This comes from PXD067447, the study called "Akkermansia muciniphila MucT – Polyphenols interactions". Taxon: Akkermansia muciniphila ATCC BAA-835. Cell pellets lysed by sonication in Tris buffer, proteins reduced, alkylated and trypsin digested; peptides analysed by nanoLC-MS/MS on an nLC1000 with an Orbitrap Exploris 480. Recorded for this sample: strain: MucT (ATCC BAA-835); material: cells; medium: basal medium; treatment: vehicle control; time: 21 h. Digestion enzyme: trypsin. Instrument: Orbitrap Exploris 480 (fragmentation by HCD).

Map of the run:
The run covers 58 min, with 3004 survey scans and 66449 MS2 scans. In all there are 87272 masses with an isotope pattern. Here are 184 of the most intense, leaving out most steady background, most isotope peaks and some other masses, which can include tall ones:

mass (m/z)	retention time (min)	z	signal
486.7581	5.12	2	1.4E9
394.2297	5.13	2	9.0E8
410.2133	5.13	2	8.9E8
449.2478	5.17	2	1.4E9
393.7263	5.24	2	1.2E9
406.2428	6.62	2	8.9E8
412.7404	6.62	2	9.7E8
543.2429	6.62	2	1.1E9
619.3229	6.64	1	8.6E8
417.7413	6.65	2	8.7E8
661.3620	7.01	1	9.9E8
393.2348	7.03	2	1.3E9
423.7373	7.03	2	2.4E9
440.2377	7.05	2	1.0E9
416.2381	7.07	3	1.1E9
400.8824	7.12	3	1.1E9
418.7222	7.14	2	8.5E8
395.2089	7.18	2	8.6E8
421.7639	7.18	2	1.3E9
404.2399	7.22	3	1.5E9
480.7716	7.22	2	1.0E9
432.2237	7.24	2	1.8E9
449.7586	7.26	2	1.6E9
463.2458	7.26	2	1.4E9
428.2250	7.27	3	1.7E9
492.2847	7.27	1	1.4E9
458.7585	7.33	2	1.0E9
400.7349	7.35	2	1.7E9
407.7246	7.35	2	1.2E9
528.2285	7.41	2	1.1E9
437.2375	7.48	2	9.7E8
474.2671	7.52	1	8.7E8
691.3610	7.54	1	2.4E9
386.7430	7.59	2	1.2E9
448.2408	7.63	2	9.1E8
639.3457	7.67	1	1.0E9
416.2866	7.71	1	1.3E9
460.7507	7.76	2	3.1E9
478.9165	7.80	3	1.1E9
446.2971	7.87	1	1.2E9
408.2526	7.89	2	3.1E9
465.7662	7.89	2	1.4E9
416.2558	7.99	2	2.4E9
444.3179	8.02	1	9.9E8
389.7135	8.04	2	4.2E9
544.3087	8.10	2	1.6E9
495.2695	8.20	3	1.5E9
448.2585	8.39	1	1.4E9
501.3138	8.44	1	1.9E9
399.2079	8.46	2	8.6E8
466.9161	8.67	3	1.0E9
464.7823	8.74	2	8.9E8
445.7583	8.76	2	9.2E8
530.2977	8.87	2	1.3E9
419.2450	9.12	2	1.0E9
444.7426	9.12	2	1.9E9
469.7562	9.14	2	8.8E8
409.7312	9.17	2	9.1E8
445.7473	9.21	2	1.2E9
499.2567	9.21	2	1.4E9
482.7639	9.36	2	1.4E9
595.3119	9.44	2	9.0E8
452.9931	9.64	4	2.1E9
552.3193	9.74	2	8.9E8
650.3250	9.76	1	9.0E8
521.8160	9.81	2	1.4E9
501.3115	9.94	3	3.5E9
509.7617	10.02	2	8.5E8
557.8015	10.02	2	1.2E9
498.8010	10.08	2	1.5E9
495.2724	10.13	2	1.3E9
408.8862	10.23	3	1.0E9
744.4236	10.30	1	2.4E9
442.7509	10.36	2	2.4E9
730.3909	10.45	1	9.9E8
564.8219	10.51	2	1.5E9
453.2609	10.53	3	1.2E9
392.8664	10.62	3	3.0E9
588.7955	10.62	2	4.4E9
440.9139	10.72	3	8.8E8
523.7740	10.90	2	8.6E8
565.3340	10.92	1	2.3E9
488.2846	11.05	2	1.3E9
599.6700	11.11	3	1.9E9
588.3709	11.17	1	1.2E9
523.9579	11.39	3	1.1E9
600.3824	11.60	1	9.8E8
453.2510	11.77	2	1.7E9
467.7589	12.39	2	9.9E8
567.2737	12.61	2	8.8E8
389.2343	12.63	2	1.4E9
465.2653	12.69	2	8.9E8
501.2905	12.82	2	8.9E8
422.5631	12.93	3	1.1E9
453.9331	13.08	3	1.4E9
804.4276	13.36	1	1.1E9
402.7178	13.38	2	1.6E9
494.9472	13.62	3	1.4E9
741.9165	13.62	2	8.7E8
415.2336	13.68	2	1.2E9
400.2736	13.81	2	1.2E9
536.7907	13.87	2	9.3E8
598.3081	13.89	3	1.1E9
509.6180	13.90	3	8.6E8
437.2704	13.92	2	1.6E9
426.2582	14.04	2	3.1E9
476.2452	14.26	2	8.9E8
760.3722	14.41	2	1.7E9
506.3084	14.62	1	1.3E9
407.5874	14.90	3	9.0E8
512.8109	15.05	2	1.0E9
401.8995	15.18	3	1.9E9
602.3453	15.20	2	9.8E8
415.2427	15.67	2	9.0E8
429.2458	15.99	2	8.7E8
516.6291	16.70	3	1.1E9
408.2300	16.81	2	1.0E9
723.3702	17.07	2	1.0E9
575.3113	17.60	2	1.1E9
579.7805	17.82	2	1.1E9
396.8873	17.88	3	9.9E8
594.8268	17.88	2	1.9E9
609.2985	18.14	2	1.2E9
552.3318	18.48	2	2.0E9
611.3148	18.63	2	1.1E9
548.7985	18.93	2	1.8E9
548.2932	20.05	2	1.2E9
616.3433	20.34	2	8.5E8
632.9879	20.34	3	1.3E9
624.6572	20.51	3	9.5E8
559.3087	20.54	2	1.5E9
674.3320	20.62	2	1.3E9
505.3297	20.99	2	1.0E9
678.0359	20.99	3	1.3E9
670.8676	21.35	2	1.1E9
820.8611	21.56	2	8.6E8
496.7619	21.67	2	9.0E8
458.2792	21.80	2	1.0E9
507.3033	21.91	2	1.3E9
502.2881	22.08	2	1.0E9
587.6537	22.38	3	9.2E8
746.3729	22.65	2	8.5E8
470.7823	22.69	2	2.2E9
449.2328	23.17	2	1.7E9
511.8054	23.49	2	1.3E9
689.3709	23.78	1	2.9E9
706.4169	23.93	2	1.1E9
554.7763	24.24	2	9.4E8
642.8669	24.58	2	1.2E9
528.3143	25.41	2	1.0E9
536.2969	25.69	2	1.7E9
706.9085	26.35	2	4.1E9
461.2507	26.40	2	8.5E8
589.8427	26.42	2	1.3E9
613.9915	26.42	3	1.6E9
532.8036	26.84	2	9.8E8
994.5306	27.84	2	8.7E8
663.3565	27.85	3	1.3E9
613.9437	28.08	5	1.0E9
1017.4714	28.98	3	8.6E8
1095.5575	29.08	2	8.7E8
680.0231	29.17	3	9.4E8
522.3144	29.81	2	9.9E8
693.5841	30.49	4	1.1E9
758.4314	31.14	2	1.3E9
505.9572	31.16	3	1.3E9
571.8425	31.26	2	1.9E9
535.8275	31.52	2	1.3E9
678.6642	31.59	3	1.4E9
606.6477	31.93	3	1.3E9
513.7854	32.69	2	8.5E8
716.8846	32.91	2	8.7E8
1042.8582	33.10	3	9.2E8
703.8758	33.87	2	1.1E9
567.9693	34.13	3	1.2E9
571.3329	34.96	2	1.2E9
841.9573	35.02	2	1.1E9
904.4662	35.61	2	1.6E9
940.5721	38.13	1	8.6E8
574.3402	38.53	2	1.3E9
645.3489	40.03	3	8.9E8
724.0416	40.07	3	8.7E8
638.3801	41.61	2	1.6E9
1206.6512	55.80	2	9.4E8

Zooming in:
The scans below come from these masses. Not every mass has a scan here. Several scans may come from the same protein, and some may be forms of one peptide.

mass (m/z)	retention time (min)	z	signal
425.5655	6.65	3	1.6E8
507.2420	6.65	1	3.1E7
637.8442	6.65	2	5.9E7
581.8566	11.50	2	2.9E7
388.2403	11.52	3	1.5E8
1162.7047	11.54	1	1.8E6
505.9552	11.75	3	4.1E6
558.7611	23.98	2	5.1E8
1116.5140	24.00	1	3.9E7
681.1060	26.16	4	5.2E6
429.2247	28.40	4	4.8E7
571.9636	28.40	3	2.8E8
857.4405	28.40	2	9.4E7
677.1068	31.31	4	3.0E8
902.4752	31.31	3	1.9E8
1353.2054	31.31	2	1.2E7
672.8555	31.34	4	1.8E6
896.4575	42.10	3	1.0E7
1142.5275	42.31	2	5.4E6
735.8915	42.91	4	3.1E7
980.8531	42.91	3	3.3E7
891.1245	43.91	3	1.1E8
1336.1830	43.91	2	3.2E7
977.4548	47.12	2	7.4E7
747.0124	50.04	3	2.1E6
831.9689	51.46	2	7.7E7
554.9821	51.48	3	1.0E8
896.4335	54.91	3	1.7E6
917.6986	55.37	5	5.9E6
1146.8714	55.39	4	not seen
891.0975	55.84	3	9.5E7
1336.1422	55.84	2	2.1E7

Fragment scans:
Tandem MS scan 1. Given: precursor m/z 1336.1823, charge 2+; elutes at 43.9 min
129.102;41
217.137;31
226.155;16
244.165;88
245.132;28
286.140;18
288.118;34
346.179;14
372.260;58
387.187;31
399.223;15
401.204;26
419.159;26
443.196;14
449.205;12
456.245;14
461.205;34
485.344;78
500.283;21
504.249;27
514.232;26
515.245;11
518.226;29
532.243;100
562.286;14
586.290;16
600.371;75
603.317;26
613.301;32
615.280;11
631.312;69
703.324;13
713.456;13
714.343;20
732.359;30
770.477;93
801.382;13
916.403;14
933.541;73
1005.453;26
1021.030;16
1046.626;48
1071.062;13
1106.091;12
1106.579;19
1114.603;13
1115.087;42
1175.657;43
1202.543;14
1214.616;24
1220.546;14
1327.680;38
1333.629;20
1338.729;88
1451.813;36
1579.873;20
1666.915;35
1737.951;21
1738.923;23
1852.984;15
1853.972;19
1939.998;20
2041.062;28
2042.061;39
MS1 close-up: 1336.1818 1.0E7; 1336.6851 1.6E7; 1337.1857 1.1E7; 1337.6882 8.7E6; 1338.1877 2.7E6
Best hit: MLTDAVTSDASQIYELYGIDIKPK
Confidence in the match: 0.99
From: Transcriptional regulator, MarR family with acetyltransferase activity (Amuc_0834, B2UQD2)
Explained peaks: y2 at 244.165, y3 at 372.260, y4 at 485.344, y5 at 600.371, y6 at 713.456, y7 at 770.477, y8 at 933.541, y9 at 1046.626, y10 at 1175.657, y11 at 1338.729, y12 at 1451.813, y13 at 1579.873, y14 at 1666.915, y15 at 1737.951, y16 at 1852.984, y17 at 1939.998, y18 at 2041.062, y18++ at 1021.030, b2 at 245.132, b3 at 346.179, b4 at 461.205, b5 at 532.243, b6 at 631.312, b7 at 732.359, b10 at 1005.453, b12 at 1220.546, b13 at 1333.629, y1-H2O at 129.102, y2-H2O at 226.155, b4-H2O at 443.196, b5-H2O at 514.232, b6-H2O at 613.301, b7-H2O at 714.343, b8-H2O at 801.382, b9-H2O at 916.403, b12-H2O at 1202.543, a2 at 217.137, a5 at 504.249, a6 at 603.317, internal DAV at 286.140, internal TDA at 288.118, internal TDAV at 387.187, internal GIDI at 399.223, internal LTDA at 401.204, internal YGID at 449.205, y18 iso1 at 2042.061

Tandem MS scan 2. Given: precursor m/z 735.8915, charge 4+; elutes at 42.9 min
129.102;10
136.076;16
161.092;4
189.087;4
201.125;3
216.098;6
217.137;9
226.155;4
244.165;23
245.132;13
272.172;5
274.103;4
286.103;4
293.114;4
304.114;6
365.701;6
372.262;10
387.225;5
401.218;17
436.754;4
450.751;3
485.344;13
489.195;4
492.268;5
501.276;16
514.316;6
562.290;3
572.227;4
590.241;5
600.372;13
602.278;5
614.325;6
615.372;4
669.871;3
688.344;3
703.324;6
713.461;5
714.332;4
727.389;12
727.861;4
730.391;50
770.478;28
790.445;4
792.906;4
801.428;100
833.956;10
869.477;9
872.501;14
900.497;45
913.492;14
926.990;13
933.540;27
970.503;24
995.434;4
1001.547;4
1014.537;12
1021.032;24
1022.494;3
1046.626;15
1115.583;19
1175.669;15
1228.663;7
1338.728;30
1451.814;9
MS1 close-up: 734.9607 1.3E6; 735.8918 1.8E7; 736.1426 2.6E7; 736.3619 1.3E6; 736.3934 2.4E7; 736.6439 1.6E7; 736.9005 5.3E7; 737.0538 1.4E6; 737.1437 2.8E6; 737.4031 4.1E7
Against scan 1, this peptide measures about 269.19 Da heavier. Recurring here: scan 1's y6, y7, y8, y9, y10, y11, y12 and y18++. Shifted by that mass: scan 1's b2 to 514.316 (b4 here), b3 to 615.372 (b5 here), b4 to 730.391 (b6 here), b5 to 801.428 (b7 here), b6 to 900.497 (b8 here).
Best hit: LRMLTDAVTSDASQIYELYGIDIKPK
Confidence in the match: 0.99
From: Transcriptional regulator, MarR family with acetyltransferase activity (Amuc_0834, B2UQD2)
Explained peaks: y2 at 244.165, y3 at 372.262, y4 at 485.344, y5 at 600.372, y6 at 713.461, y7 at 770.478, y8 at 933.540, y9 at 1046.626, y10 at 1175.669, y11 at 1338.728, y11++ at 669.871, y12 at 1451.814, y13++ at 790.445, y14++ at 833.956, y15++ at 869.477, y16++ at 926.990, y17++ at 970.503, y18++ at 1021.032, b4 at 514.316, b5 at 615.372, b6 at 730.391, b6++ at 365.701, b7 at 801.428, b7++ at 401.218, b8 at 900.497, b8++ at 450.751, b9 at 1001.547, b9++ at 501.276, y1-H2O at 129.102, y2-H2O at 226.155, b9-H2O++ at 492.268, b15-H2O++ at 792.906, a8 at 872.501, internal TS-CO at 161.092, internal TS at 189.087, internal VT at 201.125, internal SQ at 216.098, internal ML-CO at 217.137, internal ML at 245.132, internal SDA at 274.103, internal TSD-H2O at 286.103, internal YE at 293.114, internal TSD at 304.114, immonium Y at 136.076

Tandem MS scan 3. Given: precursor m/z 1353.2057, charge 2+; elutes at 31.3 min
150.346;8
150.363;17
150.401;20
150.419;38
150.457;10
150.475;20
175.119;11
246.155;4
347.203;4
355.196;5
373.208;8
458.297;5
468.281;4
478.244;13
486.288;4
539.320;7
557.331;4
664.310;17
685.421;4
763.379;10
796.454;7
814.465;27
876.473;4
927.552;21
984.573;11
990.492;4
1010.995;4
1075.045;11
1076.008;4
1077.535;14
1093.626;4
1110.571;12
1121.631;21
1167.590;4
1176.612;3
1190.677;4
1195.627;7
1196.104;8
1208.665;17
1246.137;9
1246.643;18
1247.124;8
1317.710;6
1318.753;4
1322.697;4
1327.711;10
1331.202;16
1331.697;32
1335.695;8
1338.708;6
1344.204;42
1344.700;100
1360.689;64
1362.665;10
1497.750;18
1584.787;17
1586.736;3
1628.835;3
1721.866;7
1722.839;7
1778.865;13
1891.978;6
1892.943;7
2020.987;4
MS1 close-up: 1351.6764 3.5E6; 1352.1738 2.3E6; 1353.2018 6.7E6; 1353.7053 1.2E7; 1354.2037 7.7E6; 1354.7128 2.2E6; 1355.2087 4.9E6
Best hit: TITGIAKEIGHSHPSVSNIVGEMTAR
Confidence in the match: 0.99
From: Transcriptional regulator, MarR family with acetyltransferase activity (Amuc_0834, B2UQD2)
Explained peaks: y1 at 175.119, y2 at 246.155, y3 at 347.203, y4 at 478.244, y6 at 664.310, y7 at 763.379, y8 at 876.473, y9 at 990.492, y10 at 1077.535, y11 at 1176.612, y13 at 1360.689, y14 at 1497.750, y15 at 1584.787, y16 at 1721.866, y17 at 1778.865, y19 at 2020.987, y19++ at 1010.995, y20++ at 1075.045, y21++ at 1110.571, y23++ at 1195.627, y24++ at 1246.137, b4 at 373.208, b5 at 486.288, b6 at 557.331, b7 at 685.421, b8 at 814.465, b9 at 927.552, b10 at 984.573, b11 at 1121.631, b12 at 1208.665, b4-H2O at 355.196, b5-H2O at 468.281, b6-H2O at 539.320, b8-H2O at 796.454, b13-H2O at 1327.711, a5 at 458.297, p-H2O++ at 1344.204, p-NH3++ at 1344.700, y24++ iso1 at 1246.643

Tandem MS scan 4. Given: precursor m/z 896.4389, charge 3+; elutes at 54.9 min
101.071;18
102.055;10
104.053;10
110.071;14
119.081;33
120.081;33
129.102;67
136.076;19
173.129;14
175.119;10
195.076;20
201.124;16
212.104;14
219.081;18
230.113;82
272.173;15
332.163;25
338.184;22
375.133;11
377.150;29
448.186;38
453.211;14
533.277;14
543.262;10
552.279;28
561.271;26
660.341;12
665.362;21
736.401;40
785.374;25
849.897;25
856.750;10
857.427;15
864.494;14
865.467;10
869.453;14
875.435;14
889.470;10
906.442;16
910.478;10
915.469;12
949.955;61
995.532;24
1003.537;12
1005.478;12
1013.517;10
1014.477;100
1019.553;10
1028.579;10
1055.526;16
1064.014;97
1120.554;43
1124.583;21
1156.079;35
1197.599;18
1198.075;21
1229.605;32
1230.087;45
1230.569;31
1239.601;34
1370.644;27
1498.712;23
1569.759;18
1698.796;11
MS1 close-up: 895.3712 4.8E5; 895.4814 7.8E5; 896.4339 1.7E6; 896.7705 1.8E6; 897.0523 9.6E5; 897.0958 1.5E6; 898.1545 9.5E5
Best hit: TQM[Oxidation]ALVESIEAQMDEMKAIVDRY
Confidence in the match: 0.90
From: Aminoglycoside phosphotransferase domain-containing protein (Amuc_0030, B2UL88)
Explained peaks: y2 at 338.184, y3 at 453.211, y4 at 552.279, y5 at 665.362, y6 at 736.401, y7 at 864.494, y8 at 995.532, y9 at 1124.583, y10 at 1239.601, y11 at 1370.644, y12 at 1498.712, y13 at 1569.759, y13++ at 785.374, y14 at 1698.796, y14++ at 849.897, y15++ at 906.442, y16++ at 949.955, y17++ at 1014.477, y18++ at 1064.014, y19++ at 1120.554, y20++ at 1156.079, y21++ at 1229.605, b2 at 230.113, b3 at 377.150, b4 at 448.186, b5 at 561.271, b6 at 660.341, y17-H2O++ at 1005.478, y21-CH4SO++ at 1197.599, b2-H2O at 212.104, b5-H2O at 543.262, a5 at 533.277, internal SI-CO at 173.129, internal SI at 201.124, internal M[Oxidation]A at 219.081, internal M[Oxidation]AL at 332.163, internal QMD at 375.133, immonium Q at 101.071, immonium E at 102.055, immonium M at 104.053, immonium Y at 136.076

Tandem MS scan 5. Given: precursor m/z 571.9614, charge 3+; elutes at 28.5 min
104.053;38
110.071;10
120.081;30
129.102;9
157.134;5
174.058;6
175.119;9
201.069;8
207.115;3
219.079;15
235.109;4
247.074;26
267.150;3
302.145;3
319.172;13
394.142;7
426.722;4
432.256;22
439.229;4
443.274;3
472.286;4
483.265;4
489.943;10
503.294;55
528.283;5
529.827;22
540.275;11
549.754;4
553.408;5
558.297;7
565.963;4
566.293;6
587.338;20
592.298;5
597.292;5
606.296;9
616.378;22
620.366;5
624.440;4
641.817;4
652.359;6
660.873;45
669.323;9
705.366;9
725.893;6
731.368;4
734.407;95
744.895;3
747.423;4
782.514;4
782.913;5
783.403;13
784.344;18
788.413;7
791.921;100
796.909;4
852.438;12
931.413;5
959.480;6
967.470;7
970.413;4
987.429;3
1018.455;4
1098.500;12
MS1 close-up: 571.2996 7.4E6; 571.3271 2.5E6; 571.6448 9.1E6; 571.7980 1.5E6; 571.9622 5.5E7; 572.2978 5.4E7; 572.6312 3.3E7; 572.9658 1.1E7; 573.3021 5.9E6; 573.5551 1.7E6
Best hit: MDFFDRTGKIAIGSR
Confidence in the match: 0.99
From: Transcriptional regulator, MarR family with acetyltransferase activity (Amuc_0834, B2UQD2)
Explained peaks: y1 at 175.119, y3 at 319.172, y4 at 432.256, y5 at 503.294, y6 at 616.378, y10++ at 529.827, y11++ at 587.338, y12++ at 660.873, y13++ at 734.407, y13+++ at 489.943, y14++ at 791.921, y14+++ at 528.283, b2 at 247.074, b3 at 394.142, b8 at 970.413, b9 at 1098.500, b9++ at 549.754, b10++ at 606.296, b11++ at 641.817, y3-NH3 at 302.145, y12-NH3++ at 652.359, y13-NH3++ at 725.893, y14-H2O++ at 782.913, y14-NH3++ at 783.403, b10-H2O++ at 597.292, a2 at 219.079, p-H2O+++ at 565.963, p-NH3+++ at 566.293, internal RTGK at 443.274, immonium M at 104.053, immonium F at 120.081

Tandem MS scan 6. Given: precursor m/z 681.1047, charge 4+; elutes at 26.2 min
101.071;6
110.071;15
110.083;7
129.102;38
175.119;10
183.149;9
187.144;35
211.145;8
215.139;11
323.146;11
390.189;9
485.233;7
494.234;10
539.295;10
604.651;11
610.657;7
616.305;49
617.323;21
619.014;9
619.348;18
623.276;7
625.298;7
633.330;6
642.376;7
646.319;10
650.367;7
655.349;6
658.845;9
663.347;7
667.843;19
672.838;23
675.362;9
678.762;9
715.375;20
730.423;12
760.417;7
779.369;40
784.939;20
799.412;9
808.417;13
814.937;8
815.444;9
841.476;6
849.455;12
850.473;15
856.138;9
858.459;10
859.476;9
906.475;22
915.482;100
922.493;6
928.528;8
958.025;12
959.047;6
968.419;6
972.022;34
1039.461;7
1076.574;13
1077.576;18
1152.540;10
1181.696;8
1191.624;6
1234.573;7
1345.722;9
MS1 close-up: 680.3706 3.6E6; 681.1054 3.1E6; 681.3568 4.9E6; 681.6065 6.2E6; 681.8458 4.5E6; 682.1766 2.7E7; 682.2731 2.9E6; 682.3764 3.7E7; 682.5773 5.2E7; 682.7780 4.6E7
Against scan 3, the neutral mass is about 15.99 Da heavier. The peaks in common include that scan's y1. Shifted by that mass: that scan's y4 to 494.234, y7 to 779.369.
Best hit: TITGIAKEIGHSHPSVSNIVGEM[Oxidation]TAR
Confidence in the match: 0.90
From: Transcriptional regulator, MarR family with acetyltransferase activity (Amuc_0834, B2UQD2)
Explained peaks: y1 at 175.119, y4 at 494.234, y5 at 623.276, y7 at 779.369, y7++ at 390.189, b2 at 215.139, b13 at 1345.722, b16++ at 814.937, b17++ at 858.459, b18++ at 915.482, b18+++ at 610.657, b19++ at 972.022, y6-CH4SO at 616.305, y7-CH4SO at 715.375, b12-NH3 at 1191.624, b17-H2O++ at 849.455, b18-H2O++ at 906.475, a2 at 187.144, internal PSVSN at 485.233, immonium H at 110.071, b16++ iso1 at 815.444

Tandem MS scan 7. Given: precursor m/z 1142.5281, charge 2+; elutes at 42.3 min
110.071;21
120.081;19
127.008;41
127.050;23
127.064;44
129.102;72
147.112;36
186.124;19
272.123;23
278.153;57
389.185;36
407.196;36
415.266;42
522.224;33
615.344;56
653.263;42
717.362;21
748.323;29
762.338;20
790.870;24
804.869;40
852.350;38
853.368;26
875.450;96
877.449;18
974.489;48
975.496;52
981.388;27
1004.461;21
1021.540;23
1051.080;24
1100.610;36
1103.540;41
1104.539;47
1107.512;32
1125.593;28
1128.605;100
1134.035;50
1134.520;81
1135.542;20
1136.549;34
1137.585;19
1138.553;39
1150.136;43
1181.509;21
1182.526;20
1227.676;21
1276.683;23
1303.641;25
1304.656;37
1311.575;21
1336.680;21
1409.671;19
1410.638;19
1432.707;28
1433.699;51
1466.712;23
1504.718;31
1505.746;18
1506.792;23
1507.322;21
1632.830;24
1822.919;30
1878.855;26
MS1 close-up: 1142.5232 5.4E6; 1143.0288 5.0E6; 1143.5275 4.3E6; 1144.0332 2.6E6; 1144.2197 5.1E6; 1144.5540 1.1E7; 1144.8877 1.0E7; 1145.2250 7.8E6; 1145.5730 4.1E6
Best hit: C[Propionamide]RTQMALVESIEAQMDEMK
Confidence in the match: 0.65
From: Aminoglycoside phosphotransferase domain-containing protein (Amuc_0030, B2UL88), if the peptide is right
Explained peaks: y1 at 147.112, y2 at 278.153, y3 at 407.196, y4 at 522.224, y5 at 653.263, y7 at 852.350, y8 at 981.388, y10 at 1181.509, b6 at 762.338, b8 at 974.489, b9 at 1103.540, b11 at 1303.641, b12 at 1432.707, y1-H2O at 129.102, y3-H2O at 389.185, y13-H2O at 1504.718, b8 iso1 at 975.496, b9 iso1 at 1104.539

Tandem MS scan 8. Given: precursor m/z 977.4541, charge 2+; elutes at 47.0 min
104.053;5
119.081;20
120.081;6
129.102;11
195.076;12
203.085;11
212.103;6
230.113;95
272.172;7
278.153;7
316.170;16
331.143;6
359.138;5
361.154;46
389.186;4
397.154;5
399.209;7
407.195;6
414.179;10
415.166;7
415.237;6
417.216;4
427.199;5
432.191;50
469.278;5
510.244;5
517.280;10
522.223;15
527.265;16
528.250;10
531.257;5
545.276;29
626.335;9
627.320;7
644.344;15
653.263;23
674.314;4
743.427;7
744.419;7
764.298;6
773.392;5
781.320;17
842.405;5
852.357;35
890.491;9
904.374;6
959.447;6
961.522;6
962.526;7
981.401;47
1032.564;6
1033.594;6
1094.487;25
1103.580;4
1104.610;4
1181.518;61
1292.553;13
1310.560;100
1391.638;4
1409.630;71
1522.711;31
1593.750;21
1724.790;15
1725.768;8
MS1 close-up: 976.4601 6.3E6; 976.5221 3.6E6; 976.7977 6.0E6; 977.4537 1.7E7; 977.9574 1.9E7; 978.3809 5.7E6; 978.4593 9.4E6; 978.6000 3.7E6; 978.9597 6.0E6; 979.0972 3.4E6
Best hit: TQMALVESIEAQMDEMK
Confidence in the match: 0.99
From: Aminoglycoside phosphotransferase domain-containing protein (Amuc_0030, B2UL88)
Explained peaks: y2 at 278.153, y3 at 407.195, y4 at 522.223, y5 at 653.263, y6 at 781.320, y7 at 852.357, y8 at 981.401, y9 at 1094.487, y10 at 1181.518, y11 at 1310.560, y12 at 1409.630, y13 at 1522.711, y14 at 1593.750, y15 at 1724.790, b2 at 230.113, b3 at 361.154, b4 at 432.191, b5 at 545.276, b6 at 644.344, b7 at 773.392, y1-H2O at 129.102, y3-H2O at 389.186, y6-NH3 at 764.298, y11-H2O at 1292.553, b2-H2O at 212.103, b4-H2O at 414.179, b4-NH3 at 415.166, b5-H2O at 527.265, b5-NH3 at 528.250, b6-H2O at 626.335, b6-NH3 at 627.320, b8-H2O at 842.405, a5 at 517.280, internal MA at 203.085, internal MAL at 316.170, internal QMA at 331.143, internal MALV at 415.237, immonium M at 104.053

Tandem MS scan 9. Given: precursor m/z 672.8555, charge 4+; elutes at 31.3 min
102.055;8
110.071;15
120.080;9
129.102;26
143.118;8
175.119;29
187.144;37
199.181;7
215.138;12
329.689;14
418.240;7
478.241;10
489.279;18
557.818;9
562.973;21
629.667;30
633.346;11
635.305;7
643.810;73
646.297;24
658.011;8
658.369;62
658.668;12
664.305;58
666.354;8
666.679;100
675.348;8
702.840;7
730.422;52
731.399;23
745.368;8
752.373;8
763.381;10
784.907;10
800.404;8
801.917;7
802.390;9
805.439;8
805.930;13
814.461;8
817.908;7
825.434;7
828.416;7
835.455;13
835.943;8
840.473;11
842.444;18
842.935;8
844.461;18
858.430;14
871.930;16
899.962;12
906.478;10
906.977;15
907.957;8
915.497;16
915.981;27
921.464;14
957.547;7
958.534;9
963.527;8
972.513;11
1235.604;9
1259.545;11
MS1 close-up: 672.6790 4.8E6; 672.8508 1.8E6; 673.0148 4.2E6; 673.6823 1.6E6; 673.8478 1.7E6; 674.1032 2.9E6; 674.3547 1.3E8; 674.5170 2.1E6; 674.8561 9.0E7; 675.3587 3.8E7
Best hit: TITGIAKEIGHSHPSVSN[Ammonia-loss]IVGEMTAR
Confidence in the match: 0.30
From: Transcriptional regulator, MarR family with acetyltransferase activity (Amuc_0834, B2UQD2), if the peptide is right
Explained peaks: y1 at 175.119, y4 at 478.241, y6 at 664.305, y7 at 763.381, y24+++ at 825.434, b2 at 215.138, b8 at 814.461, b18++ at 906.977, b19++ at 963.527, y6-H2O at 646.297, y7-H2O at 745.368, b16-H2O++ at 805.930, a2 at 187.144, immonium E at 102.055, immonium H at 110.071

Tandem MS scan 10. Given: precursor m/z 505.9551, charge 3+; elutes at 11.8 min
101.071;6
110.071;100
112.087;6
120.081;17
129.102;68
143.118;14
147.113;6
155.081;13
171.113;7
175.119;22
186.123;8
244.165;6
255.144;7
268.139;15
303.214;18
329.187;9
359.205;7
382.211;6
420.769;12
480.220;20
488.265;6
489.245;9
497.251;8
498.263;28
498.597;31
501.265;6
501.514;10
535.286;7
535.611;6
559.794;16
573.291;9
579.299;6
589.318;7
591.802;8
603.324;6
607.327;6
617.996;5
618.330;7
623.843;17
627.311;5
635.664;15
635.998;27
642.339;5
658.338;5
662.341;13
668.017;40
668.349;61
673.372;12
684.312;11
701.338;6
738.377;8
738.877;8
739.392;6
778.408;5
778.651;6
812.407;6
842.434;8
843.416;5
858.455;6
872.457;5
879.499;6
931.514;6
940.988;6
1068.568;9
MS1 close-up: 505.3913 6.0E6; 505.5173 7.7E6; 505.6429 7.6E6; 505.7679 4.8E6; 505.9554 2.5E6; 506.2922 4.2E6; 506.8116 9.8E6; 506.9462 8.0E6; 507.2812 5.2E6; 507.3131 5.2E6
Best hit: GLVKSLEDQKDKR
Confidence in the match: 0.90
From: Transcriptional regulator, MarR family with acetyltransferase activity (Amuc_0834, B2UQD2)
Explained peaks: y1 at 175.119, y2 at 303.214, y9++ at 559.794, y10++ at 623.843, y11++ at 673.372, b2 at 171.113, b11++ at 607.327, y5-NH3++ at 329.187, a2 at 143.118, immonium Q at 101.071, immonium R-NH3 at 112.087

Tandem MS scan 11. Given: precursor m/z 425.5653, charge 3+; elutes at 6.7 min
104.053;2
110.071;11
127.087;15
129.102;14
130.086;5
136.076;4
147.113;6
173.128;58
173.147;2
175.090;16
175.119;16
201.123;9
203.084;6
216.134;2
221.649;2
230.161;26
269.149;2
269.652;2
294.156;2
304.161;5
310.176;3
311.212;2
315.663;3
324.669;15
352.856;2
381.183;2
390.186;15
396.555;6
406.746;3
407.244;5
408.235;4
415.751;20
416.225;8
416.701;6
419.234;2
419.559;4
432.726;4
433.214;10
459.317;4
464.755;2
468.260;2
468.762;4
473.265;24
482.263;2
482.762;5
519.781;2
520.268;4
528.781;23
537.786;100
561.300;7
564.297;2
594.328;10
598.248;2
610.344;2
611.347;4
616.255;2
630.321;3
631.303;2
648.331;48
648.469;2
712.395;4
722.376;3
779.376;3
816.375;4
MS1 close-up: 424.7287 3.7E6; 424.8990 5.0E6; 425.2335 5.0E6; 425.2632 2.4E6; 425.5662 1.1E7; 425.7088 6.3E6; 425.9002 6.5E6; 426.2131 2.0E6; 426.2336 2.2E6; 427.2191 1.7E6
Best hit: SLEDQKDKRR
Confidence in the match: 0.99
From: Transcriptional regulator, MarR family with acetyltransferase activity (Amuc_0834, B2UQD2)
Explained peaks: y1 at 175.119, y3 at 459.317, y3++ at 230.161, y6++ at 415.751, y7++ at 473.265, y8++ at 537.786, y9++ at 594.328, y9+++ at 396.555, b2 at 201.123, b7 at 816.375, y3-NH3++ at 221.649, y6-H2O++ at 406.746, y7-NH3++ at 464.755, y8-H2O++ at 528.781, a2 at 173.128, p-H2O+++ at 419.559

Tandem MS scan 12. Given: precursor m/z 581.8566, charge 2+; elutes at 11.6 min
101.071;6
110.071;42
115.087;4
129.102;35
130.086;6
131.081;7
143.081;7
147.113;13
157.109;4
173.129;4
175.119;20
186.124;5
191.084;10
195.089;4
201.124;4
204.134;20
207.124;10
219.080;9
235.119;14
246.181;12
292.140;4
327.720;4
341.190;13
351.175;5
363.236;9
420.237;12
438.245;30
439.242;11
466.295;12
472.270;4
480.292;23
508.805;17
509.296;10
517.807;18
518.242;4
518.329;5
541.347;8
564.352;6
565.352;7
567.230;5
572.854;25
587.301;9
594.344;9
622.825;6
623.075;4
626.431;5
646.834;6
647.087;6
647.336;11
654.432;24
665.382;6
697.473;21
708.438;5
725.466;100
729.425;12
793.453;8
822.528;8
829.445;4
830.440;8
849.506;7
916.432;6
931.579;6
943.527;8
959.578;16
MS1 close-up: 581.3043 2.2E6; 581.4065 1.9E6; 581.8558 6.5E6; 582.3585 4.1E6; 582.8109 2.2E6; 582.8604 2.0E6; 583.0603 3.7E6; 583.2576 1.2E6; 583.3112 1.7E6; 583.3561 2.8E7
Best hit: RTVIALAPHGK
Confidence in the match: 0.99
From: Transcriptional regulator, MarR family with acetyltransferase activity (Amuc_0834, B2UQD2)
Explained peaks: y1 at 147.113, y2 at 204.134, y3 at 341.190, y4 at 438.245, b5 at 541.347, b6 at 654.432, b6++ at 327.720, b7 at 725.466, b7++ at 363.236, b8 at 822.528, b9 at 959.578, b9++ at 480.292, b10++ at 508.805, y1-H2O at 129.102, y1-NH3 at 130.086, y2-H2O at 186.124, y4-H2O at 420.237, b7-NH3 at 708.438, a6 at 626.431, a7 at 697.473, a9 at 931.579, p-H2O++ at 572.854, internal TV-CO at 173.129, internal HG at 195.089, internal TV at 201.124, internal PH-CO at 207.124, internal PH at 235.119, internal PHG at 292.140, immonium H at 110.071

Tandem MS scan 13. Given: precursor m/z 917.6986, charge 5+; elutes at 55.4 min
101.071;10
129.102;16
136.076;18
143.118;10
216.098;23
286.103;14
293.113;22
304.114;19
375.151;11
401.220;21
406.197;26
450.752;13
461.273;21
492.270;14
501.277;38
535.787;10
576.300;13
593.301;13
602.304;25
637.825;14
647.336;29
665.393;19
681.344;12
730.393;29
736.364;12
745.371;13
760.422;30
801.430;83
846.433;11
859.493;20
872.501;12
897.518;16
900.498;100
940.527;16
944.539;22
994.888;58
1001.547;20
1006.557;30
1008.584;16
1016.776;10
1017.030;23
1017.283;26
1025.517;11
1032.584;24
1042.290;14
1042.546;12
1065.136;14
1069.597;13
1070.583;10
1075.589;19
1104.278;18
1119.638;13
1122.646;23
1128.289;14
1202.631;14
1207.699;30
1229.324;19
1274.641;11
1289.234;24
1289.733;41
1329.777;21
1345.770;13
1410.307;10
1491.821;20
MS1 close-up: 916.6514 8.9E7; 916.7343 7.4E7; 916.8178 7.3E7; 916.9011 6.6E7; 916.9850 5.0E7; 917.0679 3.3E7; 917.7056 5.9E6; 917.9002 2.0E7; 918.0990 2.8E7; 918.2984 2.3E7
Relative to scan 2, the neutral mass is about 1643.92 Da heavier. Recurring here: that scan's b6, b7, b7++, b8, b8++, b9 and b9++. Moved by the same mass, divided by the ion's charge: that scan's y11++ to 1491.821 (y25++ here).
Best hit: LRMLTDAVTSDASQIYELYGIDIKPKWFPLLFVLADGKEK
Confidence in the match: 0.99
From: Transcriptional regulator, MarR family with acetyltransferase activity (Amuc_0834, B2UQD2)
Explained peaks: y4 at 461.273, y5 at 576.300, y6 at 647.336, y7 at 760.422, y8 at 859.493, y9 at 1006.557, y10 at 1119.638, y12 at 1329.777, y12++ at 665.393, y16++ at 944.539, y17++ at 1008.584, y18++ at 1065.136, y19++ at 1122.646, y21++ at 1207.699, y22++ at 1289.234, y23++ at 1345.770, y23+++ at 897.518, y24++ at 1410.307, y24+++ at 940.527, y25++ at 1491.821, y25+++ at 994.888, y26+++ at 1032.584, y28+++ at 1104.278, b6 at 730.393, b7 at 801.430, b7++ at 401.220, b8 at 900.498, b8++ at 450.752, b9 at 1001.547, b9++ at 501.277, b11++ at 602.304, b12 at 1274.641, b12++ at 637.825, b13++ at 681.344, b14++ at 745.371, y1-H2O at 129.102, b9-H2O++ at 492.270, b10-H2O++ at 535.787, b11-H2O++ at 593.301, b14-H2O++ at 736.364, a8 at 872.501, internal SQ at 216.098, internal TSD-H2O at 286.103, internal YE at 293.113, internal TSD at 304.114, internal TSDA at 375.151, internal IYE at 406.197, immonium Q at 101.071, immonium Y at 136.076, y22++ iso1 at 1289.733

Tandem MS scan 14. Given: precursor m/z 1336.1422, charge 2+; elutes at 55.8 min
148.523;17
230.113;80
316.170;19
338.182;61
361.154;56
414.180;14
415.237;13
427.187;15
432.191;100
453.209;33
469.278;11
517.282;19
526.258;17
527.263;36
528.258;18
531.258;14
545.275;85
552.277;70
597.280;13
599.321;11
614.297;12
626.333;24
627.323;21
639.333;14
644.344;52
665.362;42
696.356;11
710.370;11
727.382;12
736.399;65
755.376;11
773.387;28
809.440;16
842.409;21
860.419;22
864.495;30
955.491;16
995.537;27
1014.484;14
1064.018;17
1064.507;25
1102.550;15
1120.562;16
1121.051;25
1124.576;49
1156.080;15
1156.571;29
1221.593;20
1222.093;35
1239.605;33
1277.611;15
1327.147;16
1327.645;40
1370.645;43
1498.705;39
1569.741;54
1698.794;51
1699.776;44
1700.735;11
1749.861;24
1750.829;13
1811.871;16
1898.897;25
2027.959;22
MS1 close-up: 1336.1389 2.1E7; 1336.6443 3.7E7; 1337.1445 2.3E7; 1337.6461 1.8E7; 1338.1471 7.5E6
Against scan 4, the neutral mass is about 16.03 Da lighter. Recurring here: scan 4's y10, y11, y12, y13, y14, y17++, y18++ and y20++. Moved by the same mass, divided by the ion's charge: that scan's y21++ to 1221.593.
Best hit: TQMALVESIEAQMDEMKAIVDRY
Confidence in the match: 0.99
From: Aminoglycoside phosphotransferase domain-containing protein (Amuc_0030, B2UL88)
Explained peaks: y2 at 338.182, y3 at 453.209, y4 at 552.277, y5 at 665.362, y6 at 736.399, y7 at 864.495, y8 at 995.537, y9 at 1124.576, y10 at 1239.605, y11 at 1370.645, y12 at 1498.705, y13 at 1569.741, y14 at 1698.794, y15 at 1811.871, y16 at 1898.897, y17 at 2027.959, y17++ at 1014.484, y18++ at 1064.018, y20++ at 1156.080, y21++ at 1221.593, b2 at 230.113, b3 at 361.154, b4 at 432.191, b5 at 545.275, b6 at 644.344, b7 at 773.387, b8 at 860.419, b10 at 1102.550, b4-H2O at 414.180, b5-H2O at 527.263, b6-H2O at 626.333, b6-NH3 at 627.323, b7-H2O at 755.376, b8-H2O at 842.409, b9-H2O at 955.491, a5 at 517.282, p-H2O++ at 1327.147, internal MAL at 316.170, internal MALV at 415.237, y21++ iso1 at 1222.093, p-H2O++ iso1 at 1327.645

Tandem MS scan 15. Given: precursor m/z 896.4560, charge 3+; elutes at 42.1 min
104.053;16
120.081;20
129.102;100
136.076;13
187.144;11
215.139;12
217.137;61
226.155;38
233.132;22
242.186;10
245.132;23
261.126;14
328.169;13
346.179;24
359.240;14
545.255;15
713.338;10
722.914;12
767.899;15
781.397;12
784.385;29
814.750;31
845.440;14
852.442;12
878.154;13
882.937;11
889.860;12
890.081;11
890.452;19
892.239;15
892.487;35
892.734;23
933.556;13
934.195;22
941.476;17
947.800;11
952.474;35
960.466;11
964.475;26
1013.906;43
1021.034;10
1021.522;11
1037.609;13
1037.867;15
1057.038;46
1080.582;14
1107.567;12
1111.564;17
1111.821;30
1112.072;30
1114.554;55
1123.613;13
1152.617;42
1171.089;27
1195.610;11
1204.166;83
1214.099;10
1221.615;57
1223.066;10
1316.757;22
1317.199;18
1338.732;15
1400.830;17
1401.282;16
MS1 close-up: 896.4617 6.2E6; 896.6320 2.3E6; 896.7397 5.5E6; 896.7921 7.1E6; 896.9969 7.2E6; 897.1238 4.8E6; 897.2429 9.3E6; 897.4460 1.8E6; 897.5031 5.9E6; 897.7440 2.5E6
Best hit: MITIDGKYTEARVFTDELEDLAR via the M+1 peak
Confidence in the match: 0.90
From: 3'-phosphate/5'-hydroxy nucleic acid ligase (Amuc_0909, B2UQK6)
Explained peaks: y3 at 359.240, y7 at 845.440, y8 at 960.466, y13++ at 767.899, y15++ at 882.937, y16++ at 964.475, y18++ at 1057.038, y19++ at 1114.554, y20++ at 1171.089, y21++ at 1221.615, y21+++ at 814.750, y22+++ at 852.442, b2 at 245.132, b3 at 346.179, b3-H2O at 328.169, a2 at 217.137, p-NH3+++ at 890.452, immonium M at 104.053, immonium F at 120.081, immonium Y at 136.076

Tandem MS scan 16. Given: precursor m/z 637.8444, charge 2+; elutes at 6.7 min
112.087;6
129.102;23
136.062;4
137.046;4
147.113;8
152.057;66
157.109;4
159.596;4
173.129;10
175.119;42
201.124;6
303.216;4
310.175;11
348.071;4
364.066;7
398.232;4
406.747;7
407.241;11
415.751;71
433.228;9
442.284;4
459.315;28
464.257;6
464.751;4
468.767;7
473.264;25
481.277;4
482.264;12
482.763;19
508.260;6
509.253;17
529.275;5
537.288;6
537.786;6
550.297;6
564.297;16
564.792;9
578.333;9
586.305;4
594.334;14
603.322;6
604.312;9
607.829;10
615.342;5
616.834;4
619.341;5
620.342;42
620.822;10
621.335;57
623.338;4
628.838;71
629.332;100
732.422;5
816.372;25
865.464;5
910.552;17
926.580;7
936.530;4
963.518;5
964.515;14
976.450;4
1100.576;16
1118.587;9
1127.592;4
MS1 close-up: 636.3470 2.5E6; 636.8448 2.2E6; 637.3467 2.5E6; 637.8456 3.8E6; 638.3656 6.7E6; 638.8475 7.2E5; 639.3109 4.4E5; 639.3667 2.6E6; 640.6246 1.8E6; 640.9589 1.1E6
The same neutral mass as scan 11, in a different charge state and at about the same time. The peaks in common include scan 11's b2, b7, y1, y3, y6++, y7++, y8++ and y9++.
Best hit: SLEDQKDKRR
Confidence in the match: 0.99
From: Transcriptional regulator, MarR family with acetyltransferase activity (Amuc_0834, B2UQD2)
Explained peaks: y1 at 175.119, y3 at 459.315, y6++ at 415.751, y7++ at 473.264, y8++ at 537.786, y9++ at 594.334, b2 at 201.124, b7 at 816.372, b9 at 1100.576, y1-H2O at 157.109, y3-NH3 at 442.284, y6-H2O++ at 406.747, y6-NH3++ at 407.241, y7-H2O++ at 464.257, y7-NH3++ at 464.751, y8-NH3++ at 529.275, a2 at 173.129, p-H2O++ at 628.838, p-NH3++ at 629.332, immonium R-NH3 at 112.087

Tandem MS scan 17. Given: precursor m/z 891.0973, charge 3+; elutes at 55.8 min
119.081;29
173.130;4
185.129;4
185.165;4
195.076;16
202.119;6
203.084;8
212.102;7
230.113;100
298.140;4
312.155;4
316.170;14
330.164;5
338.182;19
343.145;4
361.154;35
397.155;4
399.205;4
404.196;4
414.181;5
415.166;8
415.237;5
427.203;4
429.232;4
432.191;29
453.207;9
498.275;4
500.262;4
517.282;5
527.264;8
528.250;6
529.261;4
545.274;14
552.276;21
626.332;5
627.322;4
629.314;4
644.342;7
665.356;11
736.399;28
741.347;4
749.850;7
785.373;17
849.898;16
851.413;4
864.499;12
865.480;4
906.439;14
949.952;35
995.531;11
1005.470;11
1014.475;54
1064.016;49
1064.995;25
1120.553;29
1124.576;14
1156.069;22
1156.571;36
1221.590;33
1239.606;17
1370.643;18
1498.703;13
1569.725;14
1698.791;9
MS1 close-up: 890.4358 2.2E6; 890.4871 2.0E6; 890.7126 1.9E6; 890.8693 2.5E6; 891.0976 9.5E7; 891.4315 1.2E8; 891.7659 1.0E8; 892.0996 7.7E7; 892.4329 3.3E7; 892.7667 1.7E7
The same neutral mass as scan 14, at another charge and at about the same time. The peaks in common include that scan's y11, y12, y13, y14, y17++, y18++, y20++ and y21++.
Best hit: TQMALVESIEAQMDEMKAIVDRY
Confidence in the match: 0.99
From: Aminoglycoside phosphotransferase domain-containing protein (Amuc_0030, B2UL88)
Explained peaks: y2 at 338.182, y3 at 453.207, y4 at 552.276, y5 at 665.356, y6 at 736.399, y7 at 864.499, y8 at 995.531, y8++ at 498.275, y9 at 1124.576, y10 at 1239.606, y11 at 1370.643, y12 at 1498.703, y12++ at 749.850, y13 at 1569.725, y13++ at 785.373, y14 at 1698.791, y14++ at 849.898, y15++ at 906.439, y16++ at 949.952, y17++ at 1014.475, y18++ at 1064.016, y19++ at 1120.553, y20++ at 1156.069, y21++ at 1221.590, b2 at 230.113, b3 at 361.154, b4 at 432.191, b5 at 545.274, b6 at 644.342, y12-NH3++ at 741.347, y17-H2O++ at 1005.470, b2-H2O at 212.102, b3-H2O at 343.145, b4-H2O at 414.181, b4-NH3 at 415.166, b5-H2O at 527.264, b5-NH3 at 528.250, b6-H2O at 626.332, b6-NH3 at 627.322, a2 at 202.119, a4 at 404.196, a5 at 517.282, internal AL at 185.129, internal MA at 203.084, internal ESI-H2O at 312.155, internal MAL at 316.170, internal ESI at 330.164, internal MALV at 415.237, internal LVES at 429.232, y20++ iso1 at 1156.571

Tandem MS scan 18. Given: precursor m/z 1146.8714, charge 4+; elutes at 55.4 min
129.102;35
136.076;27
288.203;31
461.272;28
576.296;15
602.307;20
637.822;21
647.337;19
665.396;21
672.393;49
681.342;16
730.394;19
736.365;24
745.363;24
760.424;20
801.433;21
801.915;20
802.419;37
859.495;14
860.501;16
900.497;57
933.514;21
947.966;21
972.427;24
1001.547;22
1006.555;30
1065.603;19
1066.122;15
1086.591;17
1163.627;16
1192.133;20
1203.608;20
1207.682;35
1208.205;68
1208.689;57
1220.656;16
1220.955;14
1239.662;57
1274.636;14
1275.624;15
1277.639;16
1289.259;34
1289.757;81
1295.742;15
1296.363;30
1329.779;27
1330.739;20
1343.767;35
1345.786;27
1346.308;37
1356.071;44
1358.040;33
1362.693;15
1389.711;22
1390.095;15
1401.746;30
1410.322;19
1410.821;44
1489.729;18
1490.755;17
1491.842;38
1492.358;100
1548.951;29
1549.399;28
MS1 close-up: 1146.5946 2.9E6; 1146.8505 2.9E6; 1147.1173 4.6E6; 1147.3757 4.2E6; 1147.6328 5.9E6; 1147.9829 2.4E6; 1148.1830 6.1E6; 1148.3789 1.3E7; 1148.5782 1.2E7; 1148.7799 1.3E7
The same neutral mass as scan 13, in a different charge state and at about the same time. The peaks in common include that scan's y7, y8, y9, y12, y12++, y21++, y23++ and y25++.
Best hit: LRMLTDAVTSDASQIYELYGIDIKPKWFPLLFVLADGKEK
Confidence in the match: 0.90
From: Transcriptional regulator, MarR family with acetyltransferase activity (Amuc_0834, B2UQD2)
Explained peaks: y4 at 461.272, y5 at 576.296, y6 at 647.337, y7 at 760.424, y8 at 859.495, y9 at 1006.555, y12 at 1329.779, y12++ at 665.396, y21++ at 1207.682, y23++ at 1345.786, y25++ at 1491.842, b6 at 730.394, b7 at 801.433, b8 at 900.497, b9 at 1001.547, b11 at 1203.608, b11++ at 602.307, b12 at 1274.636, b12++ at 637.822, b13++ at 681.342, b14 at 1489.729, b14++ at 745.363, b15++ at 801.915, b17++ at 947.966, y1-H2O at 129.102, b14-H2O++ at 736.365, immonium Y at 136.076, b15++ iso1 at 802.419

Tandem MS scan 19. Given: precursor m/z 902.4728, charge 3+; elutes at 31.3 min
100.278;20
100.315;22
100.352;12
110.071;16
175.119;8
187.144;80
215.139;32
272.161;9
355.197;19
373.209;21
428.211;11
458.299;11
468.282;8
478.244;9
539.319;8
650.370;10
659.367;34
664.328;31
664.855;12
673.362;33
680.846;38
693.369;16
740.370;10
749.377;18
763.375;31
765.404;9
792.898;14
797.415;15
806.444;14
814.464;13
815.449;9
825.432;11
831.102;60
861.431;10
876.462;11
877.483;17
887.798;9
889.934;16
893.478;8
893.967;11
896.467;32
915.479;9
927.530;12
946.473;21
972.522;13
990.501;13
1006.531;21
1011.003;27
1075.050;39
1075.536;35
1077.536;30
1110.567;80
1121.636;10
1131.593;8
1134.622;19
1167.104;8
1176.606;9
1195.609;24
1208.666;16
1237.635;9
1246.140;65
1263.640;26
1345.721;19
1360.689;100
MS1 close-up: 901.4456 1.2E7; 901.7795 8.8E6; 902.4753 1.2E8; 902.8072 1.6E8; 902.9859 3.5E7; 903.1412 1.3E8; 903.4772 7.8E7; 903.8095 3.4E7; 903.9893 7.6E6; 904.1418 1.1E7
Same neutral mass as scan 3, at another charge and at about the same time. Recurring here: that scan's y10, y11, y13, y19++, y20++, y21++, y23++ and y24++.
Best hit: TITGIAKEIGHSHPSVSNIVGEMTAR
Confidence in the match: 0.99
From: Transcriptional regulator, MarR family with acetyltransferase activity (Amuc_0834, B2UQD2)
Explained peaks: y1 at 175.119, y4 at 478.244, y7 at 763.375, y8 at 876.462, y9 at 990.501, y10 at 1077.536, y11 at 1176.606, y12 at 1263.640, y13 at 1360.689, y13++ at 680.846, y14++ at 749.377, y15++ at 792.898, y16++ at 861.431, y17++ at 889.934, y18++ at 946.473, y19++ at 1011.003, y20++ at 1075.050, y21++ at 1110.567, y22++ at 1167.104, y23++ at 1195.609, y23+++ at 797.415, y24++ at 1246.140, y24+++ at 831.102, b2 at 215.139, b4 at 373.209, b8 at 814.464, b11 at 1121.636, b12 at 1208.666, b13 at 1345.721, b13++ at 673.362, b15++ at 765.404, b18++ at 915.479, y14-H2O++ at 740.370, y24-NH3++ at 1237.635, b4-H2O at 355.197, b5-H2O at 468.282, b6-H2O at 539.319, b13-NH3++ at 664.855, a2 at 187.144, p-H2O+++ at 896.467, internal ITG at 272.161, immonium H at 110.071
Probably co-isolated: AGALDLEKEAILQNYR, 2+, precursor 902.48. Ions: b5 at 428.211, y5 at 693.369, y7 at 877.483, y8 at 1006.531, y9 at 1134.622

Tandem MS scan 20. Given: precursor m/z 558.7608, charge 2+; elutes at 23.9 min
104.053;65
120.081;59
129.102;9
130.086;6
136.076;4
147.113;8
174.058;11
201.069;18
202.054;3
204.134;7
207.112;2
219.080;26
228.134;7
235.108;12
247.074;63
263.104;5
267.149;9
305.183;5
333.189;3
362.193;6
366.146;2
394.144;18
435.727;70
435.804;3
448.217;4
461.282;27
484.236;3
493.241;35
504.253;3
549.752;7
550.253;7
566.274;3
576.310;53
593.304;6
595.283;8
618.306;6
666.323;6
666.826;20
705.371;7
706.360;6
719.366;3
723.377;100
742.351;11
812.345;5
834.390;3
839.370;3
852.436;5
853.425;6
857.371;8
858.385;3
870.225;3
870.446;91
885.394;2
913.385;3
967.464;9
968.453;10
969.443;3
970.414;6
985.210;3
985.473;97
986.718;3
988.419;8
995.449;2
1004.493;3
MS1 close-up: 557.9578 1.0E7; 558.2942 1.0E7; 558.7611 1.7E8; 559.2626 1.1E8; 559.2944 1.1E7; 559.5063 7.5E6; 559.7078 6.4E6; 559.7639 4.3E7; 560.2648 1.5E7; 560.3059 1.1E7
Against scan 5, the neutral mass is about 597.36 Da lighter. Shared peaks include that scan's b2, b3 and b8. Shifted by that mass, divided by the ion's charge: scan 5's y12++ to 362.193 (y6++ here), y13++ to 435.727 (y7++ here), y14++ to 493.241 (y8++ here).
Best hit: MDFFDRTGK
Confidence in the match: 0.99
From: Transcriptional regulator, MarR family with acetyltransferase activity (Amuc_0834, B2UQD2)
Explained peaks: y1 at 147.113, y2 at 204.134, y3 at 305.183, y4 at 461.282, y5 at 576.310, y6 at 723.377, y6++ at 362.193, y7 at 870.446, y7++ at 435.727, y8 at 985.473, y8++ at 493.241, b2 at 247.074, b3 at 394.144, b6 at 812.345, b7 at 913.385, b8 at 970.414, y1-H2O at 129.102, y1-NH3 at 130.086, y6-H2O at 705.371, y7-H2O at 852.436, y7-NH3 at 853.425, y8-H2O at 967.464, y8-NH3 at 968.453, y8-H2O++ at 484.236, a2 at 219.080, a3 at 366.146, a7 at 885.394, p-H2O++ at 549.752, internal DF-CO at 235.108, internal DF at 263.104, internal FFDR at 566.274, immonium M at 104.053, immonium F at 120.081, p-H2O++ iso1 at 550.253

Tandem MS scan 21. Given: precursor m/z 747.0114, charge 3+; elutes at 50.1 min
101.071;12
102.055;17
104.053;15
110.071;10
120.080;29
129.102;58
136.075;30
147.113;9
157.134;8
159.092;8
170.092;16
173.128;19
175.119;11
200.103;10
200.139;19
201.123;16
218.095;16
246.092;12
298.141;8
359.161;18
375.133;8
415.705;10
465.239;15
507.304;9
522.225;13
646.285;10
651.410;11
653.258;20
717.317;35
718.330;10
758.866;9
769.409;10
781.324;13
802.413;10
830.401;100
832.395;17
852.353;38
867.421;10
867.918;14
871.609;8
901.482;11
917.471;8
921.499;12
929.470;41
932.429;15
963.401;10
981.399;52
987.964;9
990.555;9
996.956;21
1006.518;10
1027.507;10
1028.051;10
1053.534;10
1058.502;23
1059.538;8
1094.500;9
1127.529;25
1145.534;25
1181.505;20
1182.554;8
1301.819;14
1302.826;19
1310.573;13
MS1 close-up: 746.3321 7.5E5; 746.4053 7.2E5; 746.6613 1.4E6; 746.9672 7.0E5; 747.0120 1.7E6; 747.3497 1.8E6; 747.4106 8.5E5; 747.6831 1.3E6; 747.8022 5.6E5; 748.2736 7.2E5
Best hit: [Delta:H(2)C(2)]-CRTQMALVESIEAQMDEMK
Confidence in the match: 0.35
From: Aminoglycoside phosphotransferase domain-containing protein (Amuc_0030, B2UL88), if the peptide is right
Explained peaks: y1 at 147.113, y4 at 522.225, y5 at 653.258, y6 at 781.324, y7 at 852.353, y8 at 981.399, y9 at 1094.500, y10 at 1181.505, y11 at 1310.573, b5 at 646.285, b6 at 717.317, b6++ at 359.161, b7 at 830.401, b7++ at 415.705, b8 at 929.470, b8++ at 465.239, b9 at 1058.502, b10 at 1145.534, y1-H2O at 129.102, y8-H2O at 963.401, b10-H2O at 1127.529, internal SI-CO at 173.128, internal AQ at 200.103, internal SI at 201.123, internal QMD at 375.133, immonium Q at 101.071, immonium E at 102.055, immonium M at 104.053

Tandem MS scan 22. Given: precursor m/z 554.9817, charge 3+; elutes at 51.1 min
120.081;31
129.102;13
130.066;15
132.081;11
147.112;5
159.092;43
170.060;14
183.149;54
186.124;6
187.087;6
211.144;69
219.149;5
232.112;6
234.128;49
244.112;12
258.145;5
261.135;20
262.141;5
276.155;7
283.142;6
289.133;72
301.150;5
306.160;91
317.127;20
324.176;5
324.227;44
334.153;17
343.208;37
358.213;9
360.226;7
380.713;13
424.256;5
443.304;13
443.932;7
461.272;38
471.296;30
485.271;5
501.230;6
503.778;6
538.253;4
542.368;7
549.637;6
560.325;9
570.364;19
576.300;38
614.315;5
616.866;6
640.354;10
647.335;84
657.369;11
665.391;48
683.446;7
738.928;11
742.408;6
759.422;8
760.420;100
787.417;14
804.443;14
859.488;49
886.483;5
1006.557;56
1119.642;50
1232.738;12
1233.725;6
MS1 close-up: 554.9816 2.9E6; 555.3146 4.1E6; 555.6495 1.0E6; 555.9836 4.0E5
Relative to scan 18, this peptide measures about 2921.53 Da lighter. The peaks in common include scan 18's y4, y5, y6, y7, y8, y9 and y12++.
Best hit: WFPLLFVLADGKEK
Confidence in the match: 0.99
From: Transcriptional regulator, MarR family with acetyltransferase activity (Amuc_0834, B2UQD2)
Explained peaks: y1 at 147.112, y2 at 276.155, y4 at 461.272, y5 at 576.300, y6 at 647.335, y7 at 760.420, y7++ at 380.713, y8 at 859.488, y9 at 1006.557, y9++ at 503.778, y10 at 1119.642, y10++ at 560.325, y11++ at 616.866, y12++ at 665.391, y12+++ at 443.932, y13++ at 738.928, b2 at 334.153, b5 at 657.369, b6 at 804.443, y1-H2O at 129.102, y2-H2O at 258.145, y2-NH3++ at 130.066, y7-H2O at 742.408, a2 at 306.160, internal PL-CO at 183.149, internal GK at 186.124, internal PL at 211.144, internal DGK at 301.150, internal PLL at 324.227, internal FPL at 358.213, internal LFV at 360.226, internal FPLL at 471.296, internal PLLFV at 570.364, internal PLLFVL at 683.446, immonium F at 120.081, immonium W at 159.092

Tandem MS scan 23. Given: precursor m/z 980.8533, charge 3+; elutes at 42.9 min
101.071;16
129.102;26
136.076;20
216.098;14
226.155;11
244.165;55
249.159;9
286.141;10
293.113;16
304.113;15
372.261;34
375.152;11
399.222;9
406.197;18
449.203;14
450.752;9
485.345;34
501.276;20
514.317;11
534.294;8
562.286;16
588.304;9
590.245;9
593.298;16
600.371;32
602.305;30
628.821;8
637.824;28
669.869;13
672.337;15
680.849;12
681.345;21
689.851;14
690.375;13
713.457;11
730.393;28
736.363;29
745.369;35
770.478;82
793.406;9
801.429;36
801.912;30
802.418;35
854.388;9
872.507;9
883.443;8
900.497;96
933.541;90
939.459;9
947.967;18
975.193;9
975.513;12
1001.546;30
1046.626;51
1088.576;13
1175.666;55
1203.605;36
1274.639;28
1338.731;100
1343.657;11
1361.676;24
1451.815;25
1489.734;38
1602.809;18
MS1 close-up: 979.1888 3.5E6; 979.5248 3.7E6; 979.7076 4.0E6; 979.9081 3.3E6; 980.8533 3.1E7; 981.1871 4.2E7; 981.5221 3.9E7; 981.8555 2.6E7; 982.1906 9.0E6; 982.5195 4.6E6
Same neutral mass as scan 2, in a different charge state and at about the same time. Shared peaks include that scan's y6, y7, y8, y9, y10, y11, y11++ and y12.
Best hit: LRMLTDAVTSDASQIYELYGIDIKPK
Confidence in the match: 0.99
From: Transcriptional regulator, MarR family with acetyltransferase activity (Amuc_0834, B2UQD2)
Explained peaks: y2 at 244.165, y3 at 372.261, y4 at 485.345, y5 at 600.371, y6 at 713.457, y7 at 770.478, y8 at 933.541, y9 at 1046.626, y10 at 1175.666, y11 at 1338.731, y11++ at 669.869, y12 at 1451.815, b4 at 514.317, b6 at 730.393, b7 at 801.429, b8 at 900.497, b8++ at 450.752, b9 at 1001.546, b9++ at 501.276, b10 at 1088.576, b11 at 1203.605, b11++ at 602.305, b12 at 1274.639, b12++ at 637.824, b13 at 1361.676, b13++ at 681.345, b14 at 1489.734, b14++ at 745.369, b15 at 1602.809, b15++ at 801.912, b16++ at 883.443, b17++ at 947.967, y1-H2O at 129.102, y2-H2O at 226.155, b11-H2O++ at 593.298, b12-H2O++ at 628.821, b13-H2O at 1343.657, b13-H2O++ at 672.337, b14-H2O++ at 736.363, b15-NH3++ at 793.406, b17-NH3++ at 939.459, a8 at 872.507, internal SQ at 216.098, internal DAV at 286.141, internal YE at 293.113, internal TSD at 304.113, internal TSDA at 375.152, internal GIDI at 399.222, internal IYE at 406.197, internal YGID at 449.203, immonium Q at 101.071, immonium Y at 136.076, b15++ iso1 at 802.418

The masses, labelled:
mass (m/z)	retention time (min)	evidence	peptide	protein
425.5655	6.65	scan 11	SLEDQKDKRR	Transcriptional regulator, MarR family with acetyltransferase activity (B2UQD2)
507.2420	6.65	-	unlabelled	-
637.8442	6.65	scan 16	SLEDQKDKRR	Transcriptional regulator, MarR family with acetyltransferase activity (B2UQD2)
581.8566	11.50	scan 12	RTVIALAPHGK	Transcriptional regulator, MarR family with acetyltransferase activity (B2UQD2)
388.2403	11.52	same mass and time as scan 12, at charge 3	RTVIALAPHGK	Transcriptional regulator, MarR family with acetyltransferase activity (B2UQD2)
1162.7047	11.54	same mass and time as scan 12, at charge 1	RTVIALAPHGK	Transcriptional regulator, MarR family with acetyltransferase activity (B2UQD2)
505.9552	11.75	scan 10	GLVKSLEDQKDKR	Transcriptional regulator, MarR family with acetyltransferase activity (B2UQD2)
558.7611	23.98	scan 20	MDFFDRTGK	Transcriptional regulator, MarR family with acetyltransferase activity (B2UQD2)
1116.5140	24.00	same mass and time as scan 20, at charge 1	MDFFDRTGK	Transcriptional regulator, MarR family with acetyltransferase activity (B2UQD2)
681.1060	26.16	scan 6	TITGIAKEIGHSHPSVSNIVGEM[Oxidation]TAR	Transcriptional regulator, MarR family with acetyltransferase activity (B2UQD2)
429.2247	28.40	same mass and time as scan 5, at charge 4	MDFFDRTGKIAIGSR	Transcriptional regulator, MarR family with acetyltransferase activity (B2UQD2)
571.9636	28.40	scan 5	MDFFDRTGKIAIGSR	Transcriptional regulator, MarR family with acetyltransferase activity (B2UQD2)
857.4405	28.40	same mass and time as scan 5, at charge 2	MDFFDRTGKIAIGSR	Transcriptional regulator, MarR family with acetyltransferase activity (B2UQD2)
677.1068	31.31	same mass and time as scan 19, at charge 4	TITGIAKEIGHSHPSVSNIVGEMTAR	Transcriptional regulator, MarR family with acetyltransferase activity (B2UQD2)
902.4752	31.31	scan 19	TITGIAKEIGHSHPSVSNIVGEMTAR	Transcriptional regulator, MarR family with acetyltransferase activity (B2UQD2)
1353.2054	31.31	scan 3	TITGIAKEIGHSHPSVSNIVGEMTAR	Transcriptional regulator, MarR family with acetyltransferase activity (B2UQD2)
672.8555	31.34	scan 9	TITGIAKEIGHSHPSVSN[Ammonia-loss]IVGEMTAR (only a guess)	Transcriptional regulator, MarR family with acetyltransferase activity (B2UQD2), if the peptide is right
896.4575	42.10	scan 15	MITIDGKYTEARVFTDELEDLAR via the M+1 peak	3'-phosphate/5'-hydroxy nucleic acid ligase (B2UQK6)
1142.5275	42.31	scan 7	C[Propionamide]RTQMALVESIEAQMDEMK (uncertain)	Aminoglycoside phosphotransferase domain-containing protein (B2UL88), if the peptide is right
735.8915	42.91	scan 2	LRMLTDAVTSDASQIYELYGIDIKPK	Transcriptional regulator, MarR family with acetyltransferase activity (B2UQD2)
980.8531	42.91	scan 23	LRMLTDAVTSDASQIYELYGIDIKPK	Transcriptional regulator, MarR family with acetyltransferase activity (B2UQD2)
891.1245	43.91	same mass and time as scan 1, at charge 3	MLTDAVTSDASQIYELYGIDIKPK	Transcriptional regulator, MarR family with acetyltransferase activity (B2UQD2)
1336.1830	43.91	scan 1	MLTDAVTSDASQIYELYGIDIKPK	Transcriptional regulator, MarR family with acetyltransferase activity (B2UQD2)
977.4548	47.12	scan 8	TQMALVESIEAQMDEMK	Aminoglycoside phosphotransferase domain-containing protein (B2UL88)
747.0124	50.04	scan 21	[Delta:H(2)C(2)]-CRTQMALVESIEAQMDEMK (only a guess)	Aminoglycoside phosphotransferase domain-containing protein (B2UL88), if the peptide is right
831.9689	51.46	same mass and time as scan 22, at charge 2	WFPLLFVLADGKEK	Transcriptional regulator, MarR family with acetyltransferase activity (B2UQD2)
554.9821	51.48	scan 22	WFPLLFVLADGKEK	Transcriptional regulator, MarR family with acetyltransferase activity (B2UQD2)
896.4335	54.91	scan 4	TQM[Oxidation]ALVESIEAQMDEMKAIVDRY	Aminoglycoside phosphotransferase domain-containing protein (B2UL88)
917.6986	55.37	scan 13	LRMLTDAVTSDASQIYELYGIDIKPKWFPLLFVLADGKEK	Transcriptional regulator, MarR family with acetyltransferase activity (B2UQD2)
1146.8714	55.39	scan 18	LRMLTDAVTSDASQIYELYGIDIKPKWFPLLFVLADGKEK	Transcriptional regulator, MarR family with acetyltransferase activity (B2UQD2)
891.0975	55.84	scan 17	TQMALVESIEAQMDEMKAIVDRY	Aminoglycoside phosphotransferase domain-containing protein (B2UL88)
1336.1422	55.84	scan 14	TQMALVESIEAQMDEMKAIVDRY	Aminoglycoside phosphotransferase domain-containing protein (B2UL88)

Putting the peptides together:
- Scans 1, 2, 3, 5, 6, 10, 11, 12, 13, 16, 18, 19, 20, 22 and 23: 10 peptides of Transcriptional regulator, MarR family with acetyltransferase activity (Amuc_0834, B2UQD2). These scans cover residues 1-105 of its 318 residues. Scan 9 may belong here too.
- Scans 4, 8, 14 and 17: 2 peptides of Aminoglycoside phosphotransferase domain-containing protein (Amuc_0030, B2UL88). These scans cover residues 342-364 of its 364 residues. Scans 7 and 21 may belong here too.